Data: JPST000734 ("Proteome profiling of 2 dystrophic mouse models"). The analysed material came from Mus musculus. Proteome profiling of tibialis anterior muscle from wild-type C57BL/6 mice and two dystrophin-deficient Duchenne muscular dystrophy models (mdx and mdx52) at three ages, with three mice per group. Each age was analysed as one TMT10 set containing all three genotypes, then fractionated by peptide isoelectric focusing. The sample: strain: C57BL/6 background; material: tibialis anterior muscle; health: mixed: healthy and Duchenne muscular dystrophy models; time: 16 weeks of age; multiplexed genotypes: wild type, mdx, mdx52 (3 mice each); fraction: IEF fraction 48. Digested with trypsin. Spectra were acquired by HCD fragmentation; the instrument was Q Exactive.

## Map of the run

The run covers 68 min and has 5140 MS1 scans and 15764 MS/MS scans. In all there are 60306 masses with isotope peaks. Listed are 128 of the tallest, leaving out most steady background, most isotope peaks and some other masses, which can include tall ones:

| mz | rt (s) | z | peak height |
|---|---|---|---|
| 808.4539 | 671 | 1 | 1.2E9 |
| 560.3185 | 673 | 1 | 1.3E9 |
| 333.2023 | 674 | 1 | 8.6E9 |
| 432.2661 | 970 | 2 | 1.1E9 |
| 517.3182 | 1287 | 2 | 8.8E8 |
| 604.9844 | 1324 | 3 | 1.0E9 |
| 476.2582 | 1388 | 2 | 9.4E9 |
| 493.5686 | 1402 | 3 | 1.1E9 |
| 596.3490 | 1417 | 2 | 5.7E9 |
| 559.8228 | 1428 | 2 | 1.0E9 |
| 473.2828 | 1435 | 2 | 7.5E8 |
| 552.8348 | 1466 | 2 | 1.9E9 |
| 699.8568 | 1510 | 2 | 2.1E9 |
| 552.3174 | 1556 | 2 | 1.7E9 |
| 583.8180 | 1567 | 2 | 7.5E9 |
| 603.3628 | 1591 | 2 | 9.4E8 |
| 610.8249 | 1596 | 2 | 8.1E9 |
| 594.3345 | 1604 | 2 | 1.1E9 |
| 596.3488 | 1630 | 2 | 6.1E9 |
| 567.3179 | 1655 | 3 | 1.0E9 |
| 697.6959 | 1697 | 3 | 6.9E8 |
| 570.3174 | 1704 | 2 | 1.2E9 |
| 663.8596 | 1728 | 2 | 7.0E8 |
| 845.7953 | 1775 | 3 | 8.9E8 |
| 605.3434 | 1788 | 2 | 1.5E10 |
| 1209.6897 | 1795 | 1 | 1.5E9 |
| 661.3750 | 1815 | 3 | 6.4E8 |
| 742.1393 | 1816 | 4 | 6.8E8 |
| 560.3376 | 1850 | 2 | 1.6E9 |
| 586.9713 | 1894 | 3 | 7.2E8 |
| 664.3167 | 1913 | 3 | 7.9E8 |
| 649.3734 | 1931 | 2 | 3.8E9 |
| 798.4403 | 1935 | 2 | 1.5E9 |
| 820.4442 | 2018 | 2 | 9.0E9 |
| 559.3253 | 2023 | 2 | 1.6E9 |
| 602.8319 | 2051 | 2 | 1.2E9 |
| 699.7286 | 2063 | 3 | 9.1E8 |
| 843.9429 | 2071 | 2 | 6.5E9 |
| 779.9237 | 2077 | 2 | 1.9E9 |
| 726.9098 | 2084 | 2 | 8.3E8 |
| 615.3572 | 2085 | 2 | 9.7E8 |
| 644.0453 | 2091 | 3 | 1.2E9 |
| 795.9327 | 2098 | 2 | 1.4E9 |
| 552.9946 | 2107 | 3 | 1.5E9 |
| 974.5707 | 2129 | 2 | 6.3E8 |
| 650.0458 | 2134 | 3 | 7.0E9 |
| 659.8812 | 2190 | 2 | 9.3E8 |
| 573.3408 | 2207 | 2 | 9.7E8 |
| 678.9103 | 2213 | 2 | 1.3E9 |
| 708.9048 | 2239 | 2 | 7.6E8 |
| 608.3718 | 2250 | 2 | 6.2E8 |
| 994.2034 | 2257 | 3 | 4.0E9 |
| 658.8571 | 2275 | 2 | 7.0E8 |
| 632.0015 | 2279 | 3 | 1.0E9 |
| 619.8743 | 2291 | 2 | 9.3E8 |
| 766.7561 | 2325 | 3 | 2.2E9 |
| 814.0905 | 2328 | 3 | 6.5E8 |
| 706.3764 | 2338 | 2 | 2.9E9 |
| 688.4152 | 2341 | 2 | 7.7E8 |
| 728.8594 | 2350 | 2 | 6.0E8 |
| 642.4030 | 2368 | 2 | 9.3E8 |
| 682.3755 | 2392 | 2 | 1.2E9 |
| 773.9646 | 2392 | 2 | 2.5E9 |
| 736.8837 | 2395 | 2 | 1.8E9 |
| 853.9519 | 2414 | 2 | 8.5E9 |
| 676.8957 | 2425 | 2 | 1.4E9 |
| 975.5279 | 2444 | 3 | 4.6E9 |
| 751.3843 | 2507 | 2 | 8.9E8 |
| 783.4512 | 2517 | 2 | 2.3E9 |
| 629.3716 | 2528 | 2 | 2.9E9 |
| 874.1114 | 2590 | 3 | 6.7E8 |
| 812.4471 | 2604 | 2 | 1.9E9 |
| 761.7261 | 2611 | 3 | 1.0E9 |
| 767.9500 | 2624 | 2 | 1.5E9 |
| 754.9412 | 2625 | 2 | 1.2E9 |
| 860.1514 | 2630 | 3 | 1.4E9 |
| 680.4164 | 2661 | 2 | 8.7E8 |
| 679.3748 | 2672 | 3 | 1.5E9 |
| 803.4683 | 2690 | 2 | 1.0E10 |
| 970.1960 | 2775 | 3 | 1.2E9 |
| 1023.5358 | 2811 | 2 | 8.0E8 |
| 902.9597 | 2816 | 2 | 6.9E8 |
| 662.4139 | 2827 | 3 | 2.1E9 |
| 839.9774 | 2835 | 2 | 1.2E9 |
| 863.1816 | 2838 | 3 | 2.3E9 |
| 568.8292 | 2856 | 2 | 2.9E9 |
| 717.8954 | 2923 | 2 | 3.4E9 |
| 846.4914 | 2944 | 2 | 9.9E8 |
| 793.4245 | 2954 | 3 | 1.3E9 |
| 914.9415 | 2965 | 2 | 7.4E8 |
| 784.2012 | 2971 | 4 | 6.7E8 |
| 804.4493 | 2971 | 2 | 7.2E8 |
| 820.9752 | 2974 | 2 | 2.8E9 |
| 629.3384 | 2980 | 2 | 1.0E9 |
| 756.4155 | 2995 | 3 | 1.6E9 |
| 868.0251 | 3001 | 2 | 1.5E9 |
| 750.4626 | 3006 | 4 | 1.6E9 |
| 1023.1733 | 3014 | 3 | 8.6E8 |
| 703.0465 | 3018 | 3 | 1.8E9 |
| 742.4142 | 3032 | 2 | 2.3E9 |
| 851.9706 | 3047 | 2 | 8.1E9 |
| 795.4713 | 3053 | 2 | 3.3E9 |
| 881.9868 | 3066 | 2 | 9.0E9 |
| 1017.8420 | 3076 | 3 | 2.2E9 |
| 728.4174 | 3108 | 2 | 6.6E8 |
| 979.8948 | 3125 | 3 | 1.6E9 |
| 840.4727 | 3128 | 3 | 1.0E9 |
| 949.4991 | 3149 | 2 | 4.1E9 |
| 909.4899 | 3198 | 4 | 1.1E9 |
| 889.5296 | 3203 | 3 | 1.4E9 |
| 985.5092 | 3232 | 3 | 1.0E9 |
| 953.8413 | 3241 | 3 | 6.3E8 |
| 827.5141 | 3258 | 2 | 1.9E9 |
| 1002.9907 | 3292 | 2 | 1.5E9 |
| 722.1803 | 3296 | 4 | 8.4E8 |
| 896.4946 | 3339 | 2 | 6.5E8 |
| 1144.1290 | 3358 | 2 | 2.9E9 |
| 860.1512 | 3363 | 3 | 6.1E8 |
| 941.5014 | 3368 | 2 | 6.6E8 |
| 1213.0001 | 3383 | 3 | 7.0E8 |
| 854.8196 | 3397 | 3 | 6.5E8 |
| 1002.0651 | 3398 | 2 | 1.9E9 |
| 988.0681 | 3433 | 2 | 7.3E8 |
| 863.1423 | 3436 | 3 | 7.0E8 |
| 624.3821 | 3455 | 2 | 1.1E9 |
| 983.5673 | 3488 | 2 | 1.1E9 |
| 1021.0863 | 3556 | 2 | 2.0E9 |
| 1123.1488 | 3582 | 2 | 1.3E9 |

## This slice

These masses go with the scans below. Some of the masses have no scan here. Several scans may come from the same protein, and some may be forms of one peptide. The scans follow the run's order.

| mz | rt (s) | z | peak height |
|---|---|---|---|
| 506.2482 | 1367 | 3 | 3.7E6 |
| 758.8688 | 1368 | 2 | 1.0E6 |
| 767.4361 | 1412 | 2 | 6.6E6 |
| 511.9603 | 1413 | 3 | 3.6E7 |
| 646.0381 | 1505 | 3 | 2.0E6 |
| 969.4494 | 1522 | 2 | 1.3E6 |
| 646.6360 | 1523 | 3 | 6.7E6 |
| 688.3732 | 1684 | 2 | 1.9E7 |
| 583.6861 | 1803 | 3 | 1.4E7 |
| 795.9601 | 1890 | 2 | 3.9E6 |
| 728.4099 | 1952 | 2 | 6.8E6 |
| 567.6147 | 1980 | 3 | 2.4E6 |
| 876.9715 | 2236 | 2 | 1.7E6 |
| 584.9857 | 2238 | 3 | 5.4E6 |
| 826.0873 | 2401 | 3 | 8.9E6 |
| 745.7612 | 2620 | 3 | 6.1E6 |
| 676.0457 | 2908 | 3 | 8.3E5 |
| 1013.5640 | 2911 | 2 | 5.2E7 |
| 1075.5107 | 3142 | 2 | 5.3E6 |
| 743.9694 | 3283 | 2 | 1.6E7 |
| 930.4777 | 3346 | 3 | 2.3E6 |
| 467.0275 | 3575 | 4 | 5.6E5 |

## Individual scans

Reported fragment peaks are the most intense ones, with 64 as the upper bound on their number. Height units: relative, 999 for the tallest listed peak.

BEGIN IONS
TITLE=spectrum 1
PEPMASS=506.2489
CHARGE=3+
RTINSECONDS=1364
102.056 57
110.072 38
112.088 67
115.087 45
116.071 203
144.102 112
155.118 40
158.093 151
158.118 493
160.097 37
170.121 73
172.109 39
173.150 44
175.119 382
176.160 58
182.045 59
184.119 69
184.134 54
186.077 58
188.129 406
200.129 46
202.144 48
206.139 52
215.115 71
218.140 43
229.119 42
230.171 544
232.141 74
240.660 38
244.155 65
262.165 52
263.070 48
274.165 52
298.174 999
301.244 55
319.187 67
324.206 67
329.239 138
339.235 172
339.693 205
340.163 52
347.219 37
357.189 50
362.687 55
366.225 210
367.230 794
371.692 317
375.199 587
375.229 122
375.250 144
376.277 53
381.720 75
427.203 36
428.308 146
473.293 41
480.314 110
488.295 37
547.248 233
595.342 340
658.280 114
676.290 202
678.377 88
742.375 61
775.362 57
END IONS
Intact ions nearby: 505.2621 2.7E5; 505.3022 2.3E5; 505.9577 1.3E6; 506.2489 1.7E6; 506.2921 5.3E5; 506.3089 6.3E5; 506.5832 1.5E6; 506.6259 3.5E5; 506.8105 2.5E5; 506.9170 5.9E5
Labelled peaks: 175.119 y1; 232.141 y2; 375.199 y3; 547.248 y5; 676.290 y6; 775.362 y7; 367.230 b1; 184.119 b1++; 480.314 b2; 240.660 b2++; 595.342 b3; 298.174 b3++; 742.375 b4; 371.692 b4++; 158.093 y1-NH3; 215.115 y2-NH3; 357.189 y3-H2O; 658.280 y6-H2O; 678.377 b4-CH4SO; 362.687 b4-H2O++; 339.235 a1; 229.119 internal-ID; 263.070 internal-DM(+15.99); 102.056 imm(E); 110.072 imm(H); 112.088 imm(R-NH3); 230.171 tag ion
Assignment: (+229.16)-HIDM(+15.99)VEGDE(+14.02)GR
Estimated confidence: 0.90
Other candidates: nothing close

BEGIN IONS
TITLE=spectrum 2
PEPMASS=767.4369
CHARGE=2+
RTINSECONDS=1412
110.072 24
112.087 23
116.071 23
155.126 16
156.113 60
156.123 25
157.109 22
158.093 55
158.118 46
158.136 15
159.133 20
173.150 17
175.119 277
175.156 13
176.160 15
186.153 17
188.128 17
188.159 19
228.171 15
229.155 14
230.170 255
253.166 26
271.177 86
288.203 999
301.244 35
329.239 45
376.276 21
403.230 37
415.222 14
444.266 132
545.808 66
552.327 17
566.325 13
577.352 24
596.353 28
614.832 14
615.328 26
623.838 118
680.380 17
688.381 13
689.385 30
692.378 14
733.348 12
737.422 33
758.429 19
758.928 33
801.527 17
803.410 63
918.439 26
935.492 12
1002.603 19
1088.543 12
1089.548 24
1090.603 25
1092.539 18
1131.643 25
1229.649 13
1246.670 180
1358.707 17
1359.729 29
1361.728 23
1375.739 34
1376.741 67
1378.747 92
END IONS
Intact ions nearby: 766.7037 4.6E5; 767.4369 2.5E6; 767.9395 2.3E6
Labelled peaks: 175.119 y1; 288.203 y2; 403.230 y3; 733.348 y6; 1090.603 y7; 545.808 y7++; 329.239 b1; 444.266 b2; 801.527 b3; 1002.603 b5; 1131.643 b6; 566.325 b6++; 1246.670 b7; 623.838 b7++; 680.380 b8++; 157.109 y1-H2O; 158.093 y1-NH3; 271.177 y2-NH3; 1229.649 b7-NH3; 614.832 b7-H2O++; 615.328 b7-NH3++; 301.244 a1; 758.429 p-H2O++; 758.928 p-NH3++; 688.381 internal-K(+229.16)SNE; 112.087 imm(R-NH3); 230.170 tag ion
Assignment: (+229.16)-VDK(+229.16)SNEDLR
Estimated confidence: 0.99
Other candidates: nothing close

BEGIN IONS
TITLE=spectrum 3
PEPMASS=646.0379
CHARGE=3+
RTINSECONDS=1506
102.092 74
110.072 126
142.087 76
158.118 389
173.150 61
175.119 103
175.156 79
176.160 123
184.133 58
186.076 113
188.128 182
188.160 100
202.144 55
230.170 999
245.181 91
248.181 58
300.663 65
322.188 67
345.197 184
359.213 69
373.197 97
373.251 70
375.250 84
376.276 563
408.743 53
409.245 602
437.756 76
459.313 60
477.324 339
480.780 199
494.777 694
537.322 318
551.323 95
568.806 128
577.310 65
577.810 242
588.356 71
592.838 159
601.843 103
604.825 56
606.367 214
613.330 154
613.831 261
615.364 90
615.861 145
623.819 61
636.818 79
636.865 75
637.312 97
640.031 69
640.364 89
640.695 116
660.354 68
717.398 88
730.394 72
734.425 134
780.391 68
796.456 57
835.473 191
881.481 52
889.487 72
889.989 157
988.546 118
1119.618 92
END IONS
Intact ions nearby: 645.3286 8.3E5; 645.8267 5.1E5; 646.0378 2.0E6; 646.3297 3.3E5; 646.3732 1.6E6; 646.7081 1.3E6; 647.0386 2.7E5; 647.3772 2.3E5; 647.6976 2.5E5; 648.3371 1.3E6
Labelled peaks: 376.276 y1; 477.324 y2; 606.367 y3; 734.425 y4; 835.473 y5; 1119.618 y8; 796.456 y10++; 345.197 b1; 409.245 b3++; 437.756 b4++; 988.546 b5; 494.777 b5++; 551.323 b6++; 601.843 b7++; 730.394 b9++; 459.313 y2-H2O; 588.356 y3-H2O; 717.398 y4-NH3; 592.838 b7-H2O++; 640.031 p-H2O+++; 640.364 p-NH3+++; 230.170 tag ion; 640.695 p-NH3+++ M+1
Assignment: (+229.16)-DK(+229.16)DGNITQETK(+229.16)
Estimated confidence: 0.99
Other candidates: nothing close

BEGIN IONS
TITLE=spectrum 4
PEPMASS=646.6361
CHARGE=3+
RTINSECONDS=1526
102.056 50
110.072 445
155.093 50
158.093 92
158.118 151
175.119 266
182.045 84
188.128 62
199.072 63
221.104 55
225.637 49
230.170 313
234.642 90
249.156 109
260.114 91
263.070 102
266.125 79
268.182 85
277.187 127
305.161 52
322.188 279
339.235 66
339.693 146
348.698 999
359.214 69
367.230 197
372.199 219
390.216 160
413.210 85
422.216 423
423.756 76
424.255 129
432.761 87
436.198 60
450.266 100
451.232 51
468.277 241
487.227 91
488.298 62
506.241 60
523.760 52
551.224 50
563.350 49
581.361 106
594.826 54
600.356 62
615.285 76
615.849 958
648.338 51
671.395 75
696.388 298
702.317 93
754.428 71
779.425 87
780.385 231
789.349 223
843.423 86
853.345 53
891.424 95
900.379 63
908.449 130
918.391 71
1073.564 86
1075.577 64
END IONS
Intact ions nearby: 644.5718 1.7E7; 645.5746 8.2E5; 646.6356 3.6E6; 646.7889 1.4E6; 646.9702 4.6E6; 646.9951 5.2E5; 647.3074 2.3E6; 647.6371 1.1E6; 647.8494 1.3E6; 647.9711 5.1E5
Labelled peaks: 175.119 y1; 436.198 y3; 551.224 y4; 853.345 y7; 367.230 b1; 468.277 b2; 234.642 b2++; 581.361 b3; 696.388 b4; 348.698 b4++; 843.423 b5; 422.216 b5++; 158.093 y1-NH3; 372.199 y3-CH4SO; 487.227 y4-CH4SO; 615.285 y5-CH4SO; 702.317 y6-CH4SO; 789.349 y7-CH4SO; 918.391 y8-CH4SO; 450.266 b2-H2O; 225.637 b2-H2O++; 563.350 b3-H2O; 339.693 b4-H2O++; 779.425 b5-CH4SO; 413.210 b5-H2O++; 339.235 a1; 263.070 internal-DM(+15.99); 102.056 imm(E); 110.072 imm(H); 230.170 tag ion
Assignment: (+229.16)-HTLDM(+15.99)LESSQDNM(+15.99)R
Estimated confidence: 0.99
Other candidates: nothing close

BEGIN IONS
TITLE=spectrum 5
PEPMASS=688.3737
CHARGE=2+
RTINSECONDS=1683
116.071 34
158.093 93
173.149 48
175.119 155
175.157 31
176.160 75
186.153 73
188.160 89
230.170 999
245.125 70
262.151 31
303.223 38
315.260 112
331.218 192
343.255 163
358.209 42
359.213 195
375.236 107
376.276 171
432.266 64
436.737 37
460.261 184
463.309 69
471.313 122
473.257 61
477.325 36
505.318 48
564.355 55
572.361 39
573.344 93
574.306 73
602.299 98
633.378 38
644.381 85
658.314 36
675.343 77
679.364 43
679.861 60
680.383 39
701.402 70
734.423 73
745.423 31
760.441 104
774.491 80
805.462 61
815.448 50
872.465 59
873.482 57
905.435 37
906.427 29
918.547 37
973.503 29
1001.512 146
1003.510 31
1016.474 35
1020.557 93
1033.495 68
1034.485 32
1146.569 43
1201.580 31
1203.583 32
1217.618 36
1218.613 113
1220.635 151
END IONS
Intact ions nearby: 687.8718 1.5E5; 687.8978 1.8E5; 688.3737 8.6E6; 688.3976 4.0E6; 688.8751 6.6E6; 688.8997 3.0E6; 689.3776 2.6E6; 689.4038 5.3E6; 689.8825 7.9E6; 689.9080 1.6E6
Labelled peaks: 175.119 y1; 262.151 y2; 375.236 y3; 675.343 y6; 905.435 y8; 1033.495 y9; 343.255 b1; 471.313 b2; 572.361 b3; 701.402 b4; 815.448 b5; 872.465 b6; 1001.512 b7; 158.093 y1-NH3; 245.125 y2-NH3; 358.209 y3-NH3; 658.314 y6-NH3; 1016.474 y9-NH3; 315.260 a1; 679.364 p-H2O++; 679.861 p-NH3++; 230.170 tag ion
Assignment: (+229.16)-LQTENGELSR
Estimated confidence: 0.99
Other candidates: nothing close

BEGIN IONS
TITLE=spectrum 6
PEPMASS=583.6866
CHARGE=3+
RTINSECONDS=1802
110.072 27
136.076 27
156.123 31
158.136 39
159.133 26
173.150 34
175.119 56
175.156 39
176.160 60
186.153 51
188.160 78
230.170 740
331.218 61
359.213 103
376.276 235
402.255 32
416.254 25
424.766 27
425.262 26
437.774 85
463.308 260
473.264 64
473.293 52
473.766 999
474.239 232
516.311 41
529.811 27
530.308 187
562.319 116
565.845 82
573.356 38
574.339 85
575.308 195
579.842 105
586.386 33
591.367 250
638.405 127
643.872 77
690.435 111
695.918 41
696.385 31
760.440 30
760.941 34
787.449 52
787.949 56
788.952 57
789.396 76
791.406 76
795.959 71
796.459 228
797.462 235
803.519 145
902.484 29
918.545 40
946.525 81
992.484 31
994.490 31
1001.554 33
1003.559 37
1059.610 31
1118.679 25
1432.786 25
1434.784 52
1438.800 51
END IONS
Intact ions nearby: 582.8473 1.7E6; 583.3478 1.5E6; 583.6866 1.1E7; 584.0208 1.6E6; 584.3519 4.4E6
Labelled peaks: 376.276 y1; 463.308 y2; 591.367 y3; 690.435 y4; 803.519 y5; 918.545 y6; 638.405 y7++; 695.918 y8++; 359.213 b1; 474.239 b2; 416.254 b3++; 946.525 b4; 473.766 b4++; 1059.610 b5; 530.308 b5++; 579.842 b6++; 643.872 b7++; 573.356 y3-H2O; 574.339 y3-NH3; 331.218 a1; 473.293 internal-DK(+229.16); 230.170 tag ion
Assignment: (+229.16)-EDK(+229.16)DLVQSK(+229.16)
Estimated confidence: 0.99
Other candidates: nothing close

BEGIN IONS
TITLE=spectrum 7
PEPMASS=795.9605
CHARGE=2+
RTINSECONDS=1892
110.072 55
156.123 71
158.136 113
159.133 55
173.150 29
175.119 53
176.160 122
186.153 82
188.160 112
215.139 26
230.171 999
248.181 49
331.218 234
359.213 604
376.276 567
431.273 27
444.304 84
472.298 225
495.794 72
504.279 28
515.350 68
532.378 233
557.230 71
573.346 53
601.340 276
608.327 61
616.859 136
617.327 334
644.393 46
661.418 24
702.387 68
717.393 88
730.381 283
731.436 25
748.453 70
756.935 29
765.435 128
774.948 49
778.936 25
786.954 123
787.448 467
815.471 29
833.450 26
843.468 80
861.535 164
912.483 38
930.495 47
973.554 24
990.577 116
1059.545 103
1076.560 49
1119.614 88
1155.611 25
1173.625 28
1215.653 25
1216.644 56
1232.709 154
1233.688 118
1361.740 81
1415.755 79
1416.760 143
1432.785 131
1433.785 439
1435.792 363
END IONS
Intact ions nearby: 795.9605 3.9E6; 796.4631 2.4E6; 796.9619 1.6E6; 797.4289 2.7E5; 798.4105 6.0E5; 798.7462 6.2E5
Labelled peaks: 175.119 y1; 748.453 y4; 861.535 y5; 431.273 y5++; 990.577 y6; 495.794 y6++; 1119.614 y7; 1232.709 y8; 616.859 y8++; 359.213 b1; 472.298 b2; 601.340 b3; 730.381 b4; 843.468 b5; 973.554 y6-NH3; 331.218 a1; 444.304 a2; 573.346 a3; 702.387 a4; 815.471 a5; 786.954 p-H2O++; 787.448 p-NH3++; 230.171 tag ion
Assignment: (+229.16)-EIEELK(+229.16)SER
Estimated confidence: 0.65
Other candidates: (+229.16)-EIEELSK(+229.16)ER (0.30)

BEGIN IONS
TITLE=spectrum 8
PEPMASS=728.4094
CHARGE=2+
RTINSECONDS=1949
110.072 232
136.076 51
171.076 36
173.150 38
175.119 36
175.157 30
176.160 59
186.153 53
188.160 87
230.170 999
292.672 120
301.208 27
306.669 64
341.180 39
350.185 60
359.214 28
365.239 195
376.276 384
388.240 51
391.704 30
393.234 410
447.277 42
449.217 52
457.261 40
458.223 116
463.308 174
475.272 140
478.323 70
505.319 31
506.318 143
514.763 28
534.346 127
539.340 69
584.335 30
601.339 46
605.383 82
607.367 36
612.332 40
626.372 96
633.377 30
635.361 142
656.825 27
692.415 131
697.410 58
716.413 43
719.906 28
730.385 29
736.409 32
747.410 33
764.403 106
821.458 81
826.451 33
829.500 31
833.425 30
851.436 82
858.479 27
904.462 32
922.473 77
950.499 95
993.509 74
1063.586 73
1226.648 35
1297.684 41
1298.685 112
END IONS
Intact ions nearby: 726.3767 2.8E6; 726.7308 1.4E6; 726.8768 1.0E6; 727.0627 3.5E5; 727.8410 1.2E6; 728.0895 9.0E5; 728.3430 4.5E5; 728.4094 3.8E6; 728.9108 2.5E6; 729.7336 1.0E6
Labelled peaks: 376.276 y1; 463.308 y2; 534.346 y3; 605.383 y4; 692.415 y5; 821.458 y6; 950.499 y7; 1063.586 y8; 393.234 b1; 506.318 b2; 635.361 b3; 764.403 b4; 851.436 b5; 922.473 b6; 993.509 b7; 833.425 b5-H2O; 904.462 b6-H2O; 365.239 a1; 478.323 a2; 607.367 a3; 736.409 a4; 136.076 imm(Y); 230.170 tag ion
Assignment: (+229.16)-YIEESAASK(+229.16)
Estimated confidence: 0.99
Other candidates: nothing close

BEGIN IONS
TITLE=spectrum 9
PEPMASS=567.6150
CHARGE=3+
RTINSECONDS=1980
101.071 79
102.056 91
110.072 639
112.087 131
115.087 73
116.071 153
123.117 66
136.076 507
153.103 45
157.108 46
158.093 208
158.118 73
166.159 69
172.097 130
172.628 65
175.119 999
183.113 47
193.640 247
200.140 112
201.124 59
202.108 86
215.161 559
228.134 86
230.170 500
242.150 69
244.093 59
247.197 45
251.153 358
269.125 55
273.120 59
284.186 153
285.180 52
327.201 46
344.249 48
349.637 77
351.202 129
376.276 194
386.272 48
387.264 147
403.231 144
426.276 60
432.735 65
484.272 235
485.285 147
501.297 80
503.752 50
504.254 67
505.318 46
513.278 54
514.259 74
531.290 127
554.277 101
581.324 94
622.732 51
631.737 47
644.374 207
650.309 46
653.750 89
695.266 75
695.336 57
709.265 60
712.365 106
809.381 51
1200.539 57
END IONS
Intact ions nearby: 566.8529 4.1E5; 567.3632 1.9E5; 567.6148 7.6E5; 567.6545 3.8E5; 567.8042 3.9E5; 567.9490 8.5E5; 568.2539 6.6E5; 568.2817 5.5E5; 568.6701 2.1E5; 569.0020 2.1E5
Labelled peaks: 175.119 y1; 403.231 y3; 695.336 y5; 809.381 y6; 1200.539 y9; 386.272 b1; 193.640 b1++; 501.297 b2; 251.153 b2++; 503.752 b6++; 157.108 y1-H2O; 158.093 y1-NH3; 273.120 y2-NH3; 484.272 b2-NH3; 242.150 b2-H2O++; 581.324 b3-NH3; 712.365 b4-NH3; 102.056 imm(E); 112.087 imm(R-NH3); 136.076 imm(Y); 230.170 tag ion
Assignment: (+229.16)-RDPMYNEYLDR
Estimated confidence: 0.99
Other candidates: nothing close

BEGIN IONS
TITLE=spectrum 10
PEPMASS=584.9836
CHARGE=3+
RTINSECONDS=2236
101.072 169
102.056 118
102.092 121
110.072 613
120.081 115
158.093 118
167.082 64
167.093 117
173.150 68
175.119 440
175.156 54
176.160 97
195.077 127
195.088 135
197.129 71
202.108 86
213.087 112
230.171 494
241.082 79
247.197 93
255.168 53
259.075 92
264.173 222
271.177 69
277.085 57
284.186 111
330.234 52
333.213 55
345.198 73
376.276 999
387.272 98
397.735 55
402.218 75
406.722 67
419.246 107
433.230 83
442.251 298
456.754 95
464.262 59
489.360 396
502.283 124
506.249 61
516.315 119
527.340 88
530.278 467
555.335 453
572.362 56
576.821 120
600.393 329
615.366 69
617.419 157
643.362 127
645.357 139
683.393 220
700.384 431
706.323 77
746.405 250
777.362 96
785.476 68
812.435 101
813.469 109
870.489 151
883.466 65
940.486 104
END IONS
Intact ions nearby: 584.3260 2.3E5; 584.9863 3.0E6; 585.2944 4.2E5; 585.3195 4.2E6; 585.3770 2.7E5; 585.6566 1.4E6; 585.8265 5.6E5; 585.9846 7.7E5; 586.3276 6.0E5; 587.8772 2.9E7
Labelled peaks: 175.119 y1; 387.272 y3; 516.315 y4; 645.357 y5; 746.405 y6; 883.466 y7; 940.486 y8; 345.198 b1; 402.218 b2; 530.278 b3; 643.362 b4; 700.384 b5; 813.469 b6; 870.489 b7; 158.093 y1-NH3; 271.177 y2-NH3; 433.230 y7-H2O++; 502.283 a3; 615.366 a4; 785.476 a6; 101.072 imm(Q); 102.056 imm(E); 110.072 imm(H); 230.171 tag ion
Assignment: (+229.16)-DGQLGLGHTEEVLR
Estimated confidence: 0.90
Other candidates: nothing close

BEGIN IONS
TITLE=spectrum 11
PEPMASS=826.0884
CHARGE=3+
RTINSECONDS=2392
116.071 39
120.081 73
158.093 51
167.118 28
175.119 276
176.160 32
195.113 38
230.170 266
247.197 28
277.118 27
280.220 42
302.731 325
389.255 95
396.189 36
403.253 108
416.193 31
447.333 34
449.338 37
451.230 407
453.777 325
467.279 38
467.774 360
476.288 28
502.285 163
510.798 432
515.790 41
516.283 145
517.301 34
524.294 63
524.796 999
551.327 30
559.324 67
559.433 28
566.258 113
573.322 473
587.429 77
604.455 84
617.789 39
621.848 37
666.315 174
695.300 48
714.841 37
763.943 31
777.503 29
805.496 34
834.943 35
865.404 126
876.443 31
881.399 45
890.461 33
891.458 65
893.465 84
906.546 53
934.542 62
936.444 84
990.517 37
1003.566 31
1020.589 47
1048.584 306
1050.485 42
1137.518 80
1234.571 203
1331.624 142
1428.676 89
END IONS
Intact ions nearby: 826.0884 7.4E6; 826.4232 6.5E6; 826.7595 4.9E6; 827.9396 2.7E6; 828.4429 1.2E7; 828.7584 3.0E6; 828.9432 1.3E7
Labelled peaks: 175.119 y1; 451.230 y3; 566.258 y4; 695.300 y5; 865.404 y7; 936.444 y8; 1050.485 y9; 1137.518 y10; 1234.571 y11; 617.789 y11++; 1331.624 y12; 666.315 y12++; 1428.676 y13; 714.841 y13++; 587.429 b1; 805.496 b2; 403.253 b2++; 934.542 b3; 467.774 b3++; 1048.584 b4; 524.796 b4++; 573.322 b5++; 621.848 b6++; 834.943 b11++; 158.093 y1-NH3; 515.790 b4-H2O++; 516.283 b4-NH3++; 559.433 a1; 777.503 a2; 906.546 a3; 1020.589 a4; 167.118 internal-PP-CO; 195.113 internal-PP; 277.118 internal-FE; 396.189 internal-PPSN; 120.081 imm(F); 230.170 tag ion
Assignment: (+229.16)-K(+229.16)W(+31.99)ENPPPSNAGLEDFER
Estimated confidence: 0.90
Other candidates: nothing close

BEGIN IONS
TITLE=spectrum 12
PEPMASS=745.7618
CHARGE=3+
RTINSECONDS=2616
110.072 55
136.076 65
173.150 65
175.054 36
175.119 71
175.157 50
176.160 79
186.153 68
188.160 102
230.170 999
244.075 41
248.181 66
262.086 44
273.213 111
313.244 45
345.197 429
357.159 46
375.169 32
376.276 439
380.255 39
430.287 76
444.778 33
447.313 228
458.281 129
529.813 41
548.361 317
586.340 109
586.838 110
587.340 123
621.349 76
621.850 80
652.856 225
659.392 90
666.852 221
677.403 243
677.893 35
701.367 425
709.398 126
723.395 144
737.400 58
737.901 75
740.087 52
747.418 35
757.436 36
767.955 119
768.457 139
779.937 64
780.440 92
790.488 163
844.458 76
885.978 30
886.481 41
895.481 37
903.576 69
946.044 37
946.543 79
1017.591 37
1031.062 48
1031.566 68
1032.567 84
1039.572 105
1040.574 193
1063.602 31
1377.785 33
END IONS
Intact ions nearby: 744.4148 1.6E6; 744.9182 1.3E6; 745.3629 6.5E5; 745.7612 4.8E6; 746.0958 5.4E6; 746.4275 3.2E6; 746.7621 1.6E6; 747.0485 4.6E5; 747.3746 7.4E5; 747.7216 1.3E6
Labelled peaks: 376.276 y1; 447.313 y2; 548.361 y3; 677.403 y4; 790.488 y5; 903.576 y6; 1063.602 y7; 767.955 y9++; 946.044 y12++; 345.197 b1; 458.281 b2; 586.340 b3; 701.367 b4; 529.813 b5++; 586.838 b6++; 666.852 b7++; 723.395 b8++; 779.937 b9++; 844.458 b10++; 659.392 y4-H2O; 885.978 b11-H2O++; 430.287 a2; 740.087 p-NH3+++; 230.170 tag ion; 587.340 b6++ M+1; 768.457 y9++ M+1; 780.440 b9++ M+1; 886.481 b11-H2O++ M+1; 946.543 y12++ M+1
Assignment: (+229.16)-DLQDK(+229.16)NC(+57.02)LLETAK(+229.16)
Estimated confidence: 0.99
Other candidates: nothing close

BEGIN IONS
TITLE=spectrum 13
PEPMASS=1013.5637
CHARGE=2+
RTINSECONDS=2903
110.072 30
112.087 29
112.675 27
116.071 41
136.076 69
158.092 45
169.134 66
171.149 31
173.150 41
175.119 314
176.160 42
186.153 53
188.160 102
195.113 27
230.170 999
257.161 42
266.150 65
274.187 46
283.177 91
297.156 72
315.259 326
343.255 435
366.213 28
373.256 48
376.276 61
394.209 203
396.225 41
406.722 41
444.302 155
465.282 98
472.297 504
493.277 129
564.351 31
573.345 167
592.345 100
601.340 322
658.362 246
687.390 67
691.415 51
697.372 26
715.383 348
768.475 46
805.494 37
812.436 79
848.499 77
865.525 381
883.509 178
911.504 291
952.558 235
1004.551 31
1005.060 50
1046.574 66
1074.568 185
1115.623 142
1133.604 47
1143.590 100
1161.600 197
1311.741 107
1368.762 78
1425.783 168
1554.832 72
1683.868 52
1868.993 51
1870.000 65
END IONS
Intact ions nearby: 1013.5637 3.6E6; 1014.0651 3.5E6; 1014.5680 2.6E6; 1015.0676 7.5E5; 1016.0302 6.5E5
Labelled peaks: 175.119 y1; 274.187 y2; 373.256 y3; 768.475 y7; 865.525 y8; 952.558 y9; 1115.623 y10; 1311.741 y12; 1368.762 y13; 1425.783 y14; 1554.832 y15; 1683.868 y16; 343.255 b1; 472.297 b2; 601.340 b3; 658.362 b4; 715.383 b5; 812.436 b6; 911.504 b7; 1074.568 b8; 1161.600 b9; 158.092 y1-NH3; 257.161 y2-NH3; 848.499 y8-NH3; 697.372 b5-H2O; 1143.590 b9-H2O; 315.259 a1; 444.302 a2; 573.345 a3; 687.390 a5; 883.509 a7; 1046.574 a8; 1133.604 a9; 1004.551 p-H2O++; 195.113 internal-PP; 266.150 internal-PPA; 297.156 internal-PAQ; 394.209 internal-PPAQ; 396.225 internal-PAQV; 493.277 internal-PPAQV; 592.345 internal-PPAQVV; 112.087 imm(R-NH3); 136.076 imm(Y); 230.170 tag ion; 1005.060 p-H2O++ M+1
Assignment: (+229.16)-LEEGGPVYSPPAQVVVR
Estimated confidence: 0.99
Other candidates: nothing close

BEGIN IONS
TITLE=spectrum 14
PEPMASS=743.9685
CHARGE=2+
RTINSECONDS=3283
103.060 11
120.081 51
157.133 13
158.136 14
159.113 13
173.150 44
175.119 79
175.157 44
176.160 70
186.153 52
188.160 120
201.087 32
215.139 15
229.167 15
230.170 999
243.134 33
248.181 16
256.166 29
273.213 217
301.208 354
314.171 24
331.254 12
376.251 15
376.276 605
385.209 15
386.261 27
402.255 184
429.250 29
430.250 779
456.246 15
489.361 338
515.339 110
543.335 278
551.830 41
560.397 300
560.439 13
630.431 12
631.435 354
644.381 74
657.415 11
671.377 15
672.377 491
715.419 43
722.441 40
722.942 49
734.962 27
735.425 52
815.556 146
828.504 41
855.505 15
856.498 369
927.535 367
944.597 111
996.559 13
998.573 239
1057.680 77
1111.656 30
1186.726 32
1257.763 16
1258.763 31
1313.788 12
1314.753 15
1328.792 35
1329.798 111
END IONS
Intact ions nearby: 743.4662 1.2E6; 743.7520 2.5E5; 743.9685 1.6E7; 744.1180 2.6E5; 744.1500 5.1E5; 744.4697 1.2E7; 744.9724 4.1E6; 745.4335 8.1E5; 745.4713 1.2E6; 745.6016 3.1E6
Labelled peaks: 376.276 y1; 489.361 y2; 560.397 y3; 631.435 y4; 815.556 y6; 944.597 y7; 1057.680 y8; 1186.726 y9; 301.208 b1; 430.250 b2; 543.335 b3; 672.377 b4; 856.498 b6; 927.535 b7; 998.573 b8; 1111.656 b9; 273.213 a1; 402.255 a2; 515.339 a3; 644.381 a4; 828.504 a6; 734.962 p-H2O++; 201.087 internal-EA; 215.139 internal-EI-CO; 243.134 internal-EI; 256.166 internal-ALA; 314.171 internal-IEA; 385.209 internal-EALA; 230.170 tag ion
Assignment: (+229.16)-AEIEALAALK(+229.16)
Estimated confidence: 0.99
Other candidates: nothing close

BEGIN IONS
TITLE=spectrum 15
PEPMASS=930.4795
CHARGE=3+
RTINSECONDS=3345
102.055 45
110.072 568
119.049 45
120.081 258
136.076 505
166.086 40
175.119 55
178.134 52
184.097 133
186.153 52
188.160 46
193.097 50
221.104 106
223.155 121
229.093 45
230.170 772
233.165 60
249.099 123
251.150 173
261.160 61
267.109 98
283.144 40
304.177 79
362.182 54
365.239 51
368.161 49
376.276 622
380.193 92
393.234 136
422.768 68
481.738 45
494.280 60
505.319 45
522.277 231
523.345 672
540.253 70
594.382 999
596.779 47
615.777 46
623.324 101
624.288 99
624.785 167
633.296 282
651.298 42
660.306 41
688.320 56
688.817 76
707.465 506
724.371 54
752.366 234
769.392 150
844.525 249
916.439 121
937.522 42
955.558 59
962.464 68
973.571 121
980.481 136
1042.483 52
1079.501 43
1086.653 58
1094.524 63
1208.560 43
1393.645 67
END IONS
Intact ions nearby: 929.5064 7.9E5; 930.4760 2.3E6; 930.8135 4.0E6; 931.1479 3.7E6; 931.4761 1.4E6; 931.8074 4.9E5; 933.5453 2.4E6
Labelled peaks: 376.276 y1; 523.345 y2; 594.382 y3; 707.465 y4; 844.525 y5; 422.768 y5++; 973.571 y6; 1086.653 y7; 393.234 b1; 522.277 b2; 623.324 b3; 752.366 b4; 980.481 b5; 1094.524 b6; 1208.560 b7; 633.296 b8++; 1393.645 b10; 955.558 y6-H2O; 962.464 b5-H2O; 481.738 b5-H2O++; 624.288 b8-H2O++; 624.785 b8-NH3++; 660.306 b9-NH3++; 688.320 b10-H2O++; 688.817 b10-NH3++; 365.239 a1; 494.280 a2; 724.371 a4; 223.155 internal-HL-CO; 229.093 internal-NN; 233.165 internal-FL-CO; 249.099 internal-EH-H2O; 251.150 internal-HL; 261.160 internal-FL; 267.109 internal-EH; 362.182 internal-LEH-H2O; 368.161 internal-GYF; 380.193 internal-LEH; 102.055 imm(E); 110.072 imm(H); 120.081 imm(F); 136.076 imm(Y); 230.170 tag ion
Assignment: (+229.16)-YETEK(+100.02)NNGAGYFLEHLAFK(+229.16)
Estimated confidence: 0.90
Other candidates: nothing close

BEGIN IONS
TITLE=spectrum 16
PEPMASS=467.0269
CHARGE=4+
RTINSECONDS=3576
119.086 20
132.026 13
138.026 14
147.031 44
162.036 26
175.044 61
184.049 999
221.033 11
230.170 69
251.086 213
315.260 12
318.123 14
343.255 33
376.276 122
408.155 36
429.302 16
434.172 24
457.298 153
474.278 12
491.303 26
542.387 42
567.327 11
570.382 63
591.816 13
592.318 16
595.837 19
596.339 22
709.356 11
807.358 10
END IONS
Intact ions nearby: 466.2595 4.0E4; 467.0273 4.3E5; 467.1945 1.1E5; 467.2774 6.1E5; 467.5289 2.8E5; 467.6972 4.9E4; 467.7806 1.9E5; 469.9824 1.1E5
Labelled peaks: 376.276 y1; 491.303 y2; 591.816 y9++; 343.255 b1; 457.298 b2; 570.382 b3; 474.278 y2-NH3; 315.260 a1; 429.302 a2; 542.387 a3; 230.170 tag ion; 592.318 y9++ M+1
Assignment: (+229.16)-LNIIIVAEGAIDK(+229.16) and a calcium ion in place of two protons (+37.947 Da), position not fixed by the fragments
Estimated confidence: 0.90
Other candidates: nothing close

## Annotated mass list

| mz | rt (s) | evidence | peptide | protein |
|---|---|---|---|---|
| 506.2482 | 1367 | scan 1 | (+229.16)-HIDM(+15.99)VEGDE(+14.02)GR | Hk2 |
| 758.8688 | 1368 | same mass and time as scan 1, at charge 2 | (+229.16)-HIDM(+15.99)VEGDE(+14.02)GR | Hk2 |
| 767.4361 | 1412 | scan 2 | (+229.16)-VDK(+229.16)SNEDLR | Lamb1 |
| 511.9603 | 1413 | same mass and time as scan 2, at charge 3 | (+229.16)-VDK(+229.16)SNEDLR | Lamb1 |
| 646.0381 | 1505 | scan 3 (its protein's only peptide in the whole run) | (+229.16)-DK(+229.16)DGNITQETK(+229.16) | Nipbl (rests on one peptide) |
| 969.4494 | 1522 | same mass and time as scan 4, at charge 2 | (+229.16)-HTLDM(+15.99)LESSQDNM(+15.99)R | Plcl2 |
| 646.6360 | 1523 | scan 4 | (+229.16)-HTLDM(+15.99)LESSQDNM(+15.99)R | Plcl2 |
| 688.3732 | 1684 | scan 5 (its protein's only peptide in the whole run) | (+229.16)-LQTENGELSR | Myh7 (rests on one peptide) |
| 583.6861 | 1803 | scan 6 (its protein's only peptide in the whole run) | (+229.16)-EDK(+229.16)DLVQSK(+229.16) | Dst (rests on one peptide) |
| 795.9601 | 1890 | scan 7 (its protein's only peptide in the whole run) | (+229.16)-EIEELK(+229.16)SER (uncertain) | Msl1, if the peptide is right (rests on one peptide) |
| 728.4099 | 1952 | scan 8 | (+229.16)-YIEESAASK(+229.16) | Letm1 |
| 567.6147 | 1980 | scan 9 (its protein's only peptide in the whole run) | (+229.16)-RDPMYNEYLDR | Get4 (rests on one peptide) |
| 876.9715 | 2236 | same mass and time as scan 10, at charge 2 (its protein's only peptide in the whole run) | (+229.16)-DGQLGLGHTEEVLR | Sergef (rests on one peptide) |
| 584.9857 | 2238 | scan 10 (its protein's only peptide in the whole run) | (+229.16)-DGQLGLGHTEEVLR | Sergef (rests on one peptide) |
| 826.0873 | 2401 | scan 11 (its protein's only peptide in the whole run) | (+229.16)-K(+229.16)W(+31.99)ENPPPSNAGLEDFER | Prkacb (rests on one peptide) |
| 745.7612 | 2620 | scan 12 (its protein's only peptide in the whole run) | (+229.16)-DLQDK(+229.16)NC(+57.02)LLETAK(+229.16) | Rock2 (rests on one peptide) |
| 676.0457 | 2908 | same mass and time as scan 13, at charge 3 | (+229.16)-LEEGGPVYSPPAQVVVR | Letm1 |
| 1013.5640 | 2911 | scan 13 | (+229.16)-LEEGGPVYSPPAQVVVR | Letm1 |
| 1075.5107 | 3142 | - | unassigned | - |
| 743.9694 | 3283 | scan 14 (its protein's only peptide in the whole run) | (+229.16)-AEIEALAALK(+229.16) | Kif1c (rests on one peptide) |
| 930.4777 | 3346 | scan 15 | (+229.16)-YETEK(+100.02)NNGAGYFLEHLAFK(+229.16) | Uqcrc1 |
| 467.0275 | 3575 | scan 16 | (+229.16)-LNIIIVAEGAIDK(+229.16), carrying a calcium ion in place of two protons (+37.947 Da) at an undetermined site | Pfkm |

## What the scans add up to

- Scans 8 and 13: 2 peptides of Mitochondrial proton/calcium exchanger protein (Letm1, Q9Z2I0). These scans cover residues 133-149 and 597-605 of its 738 residues.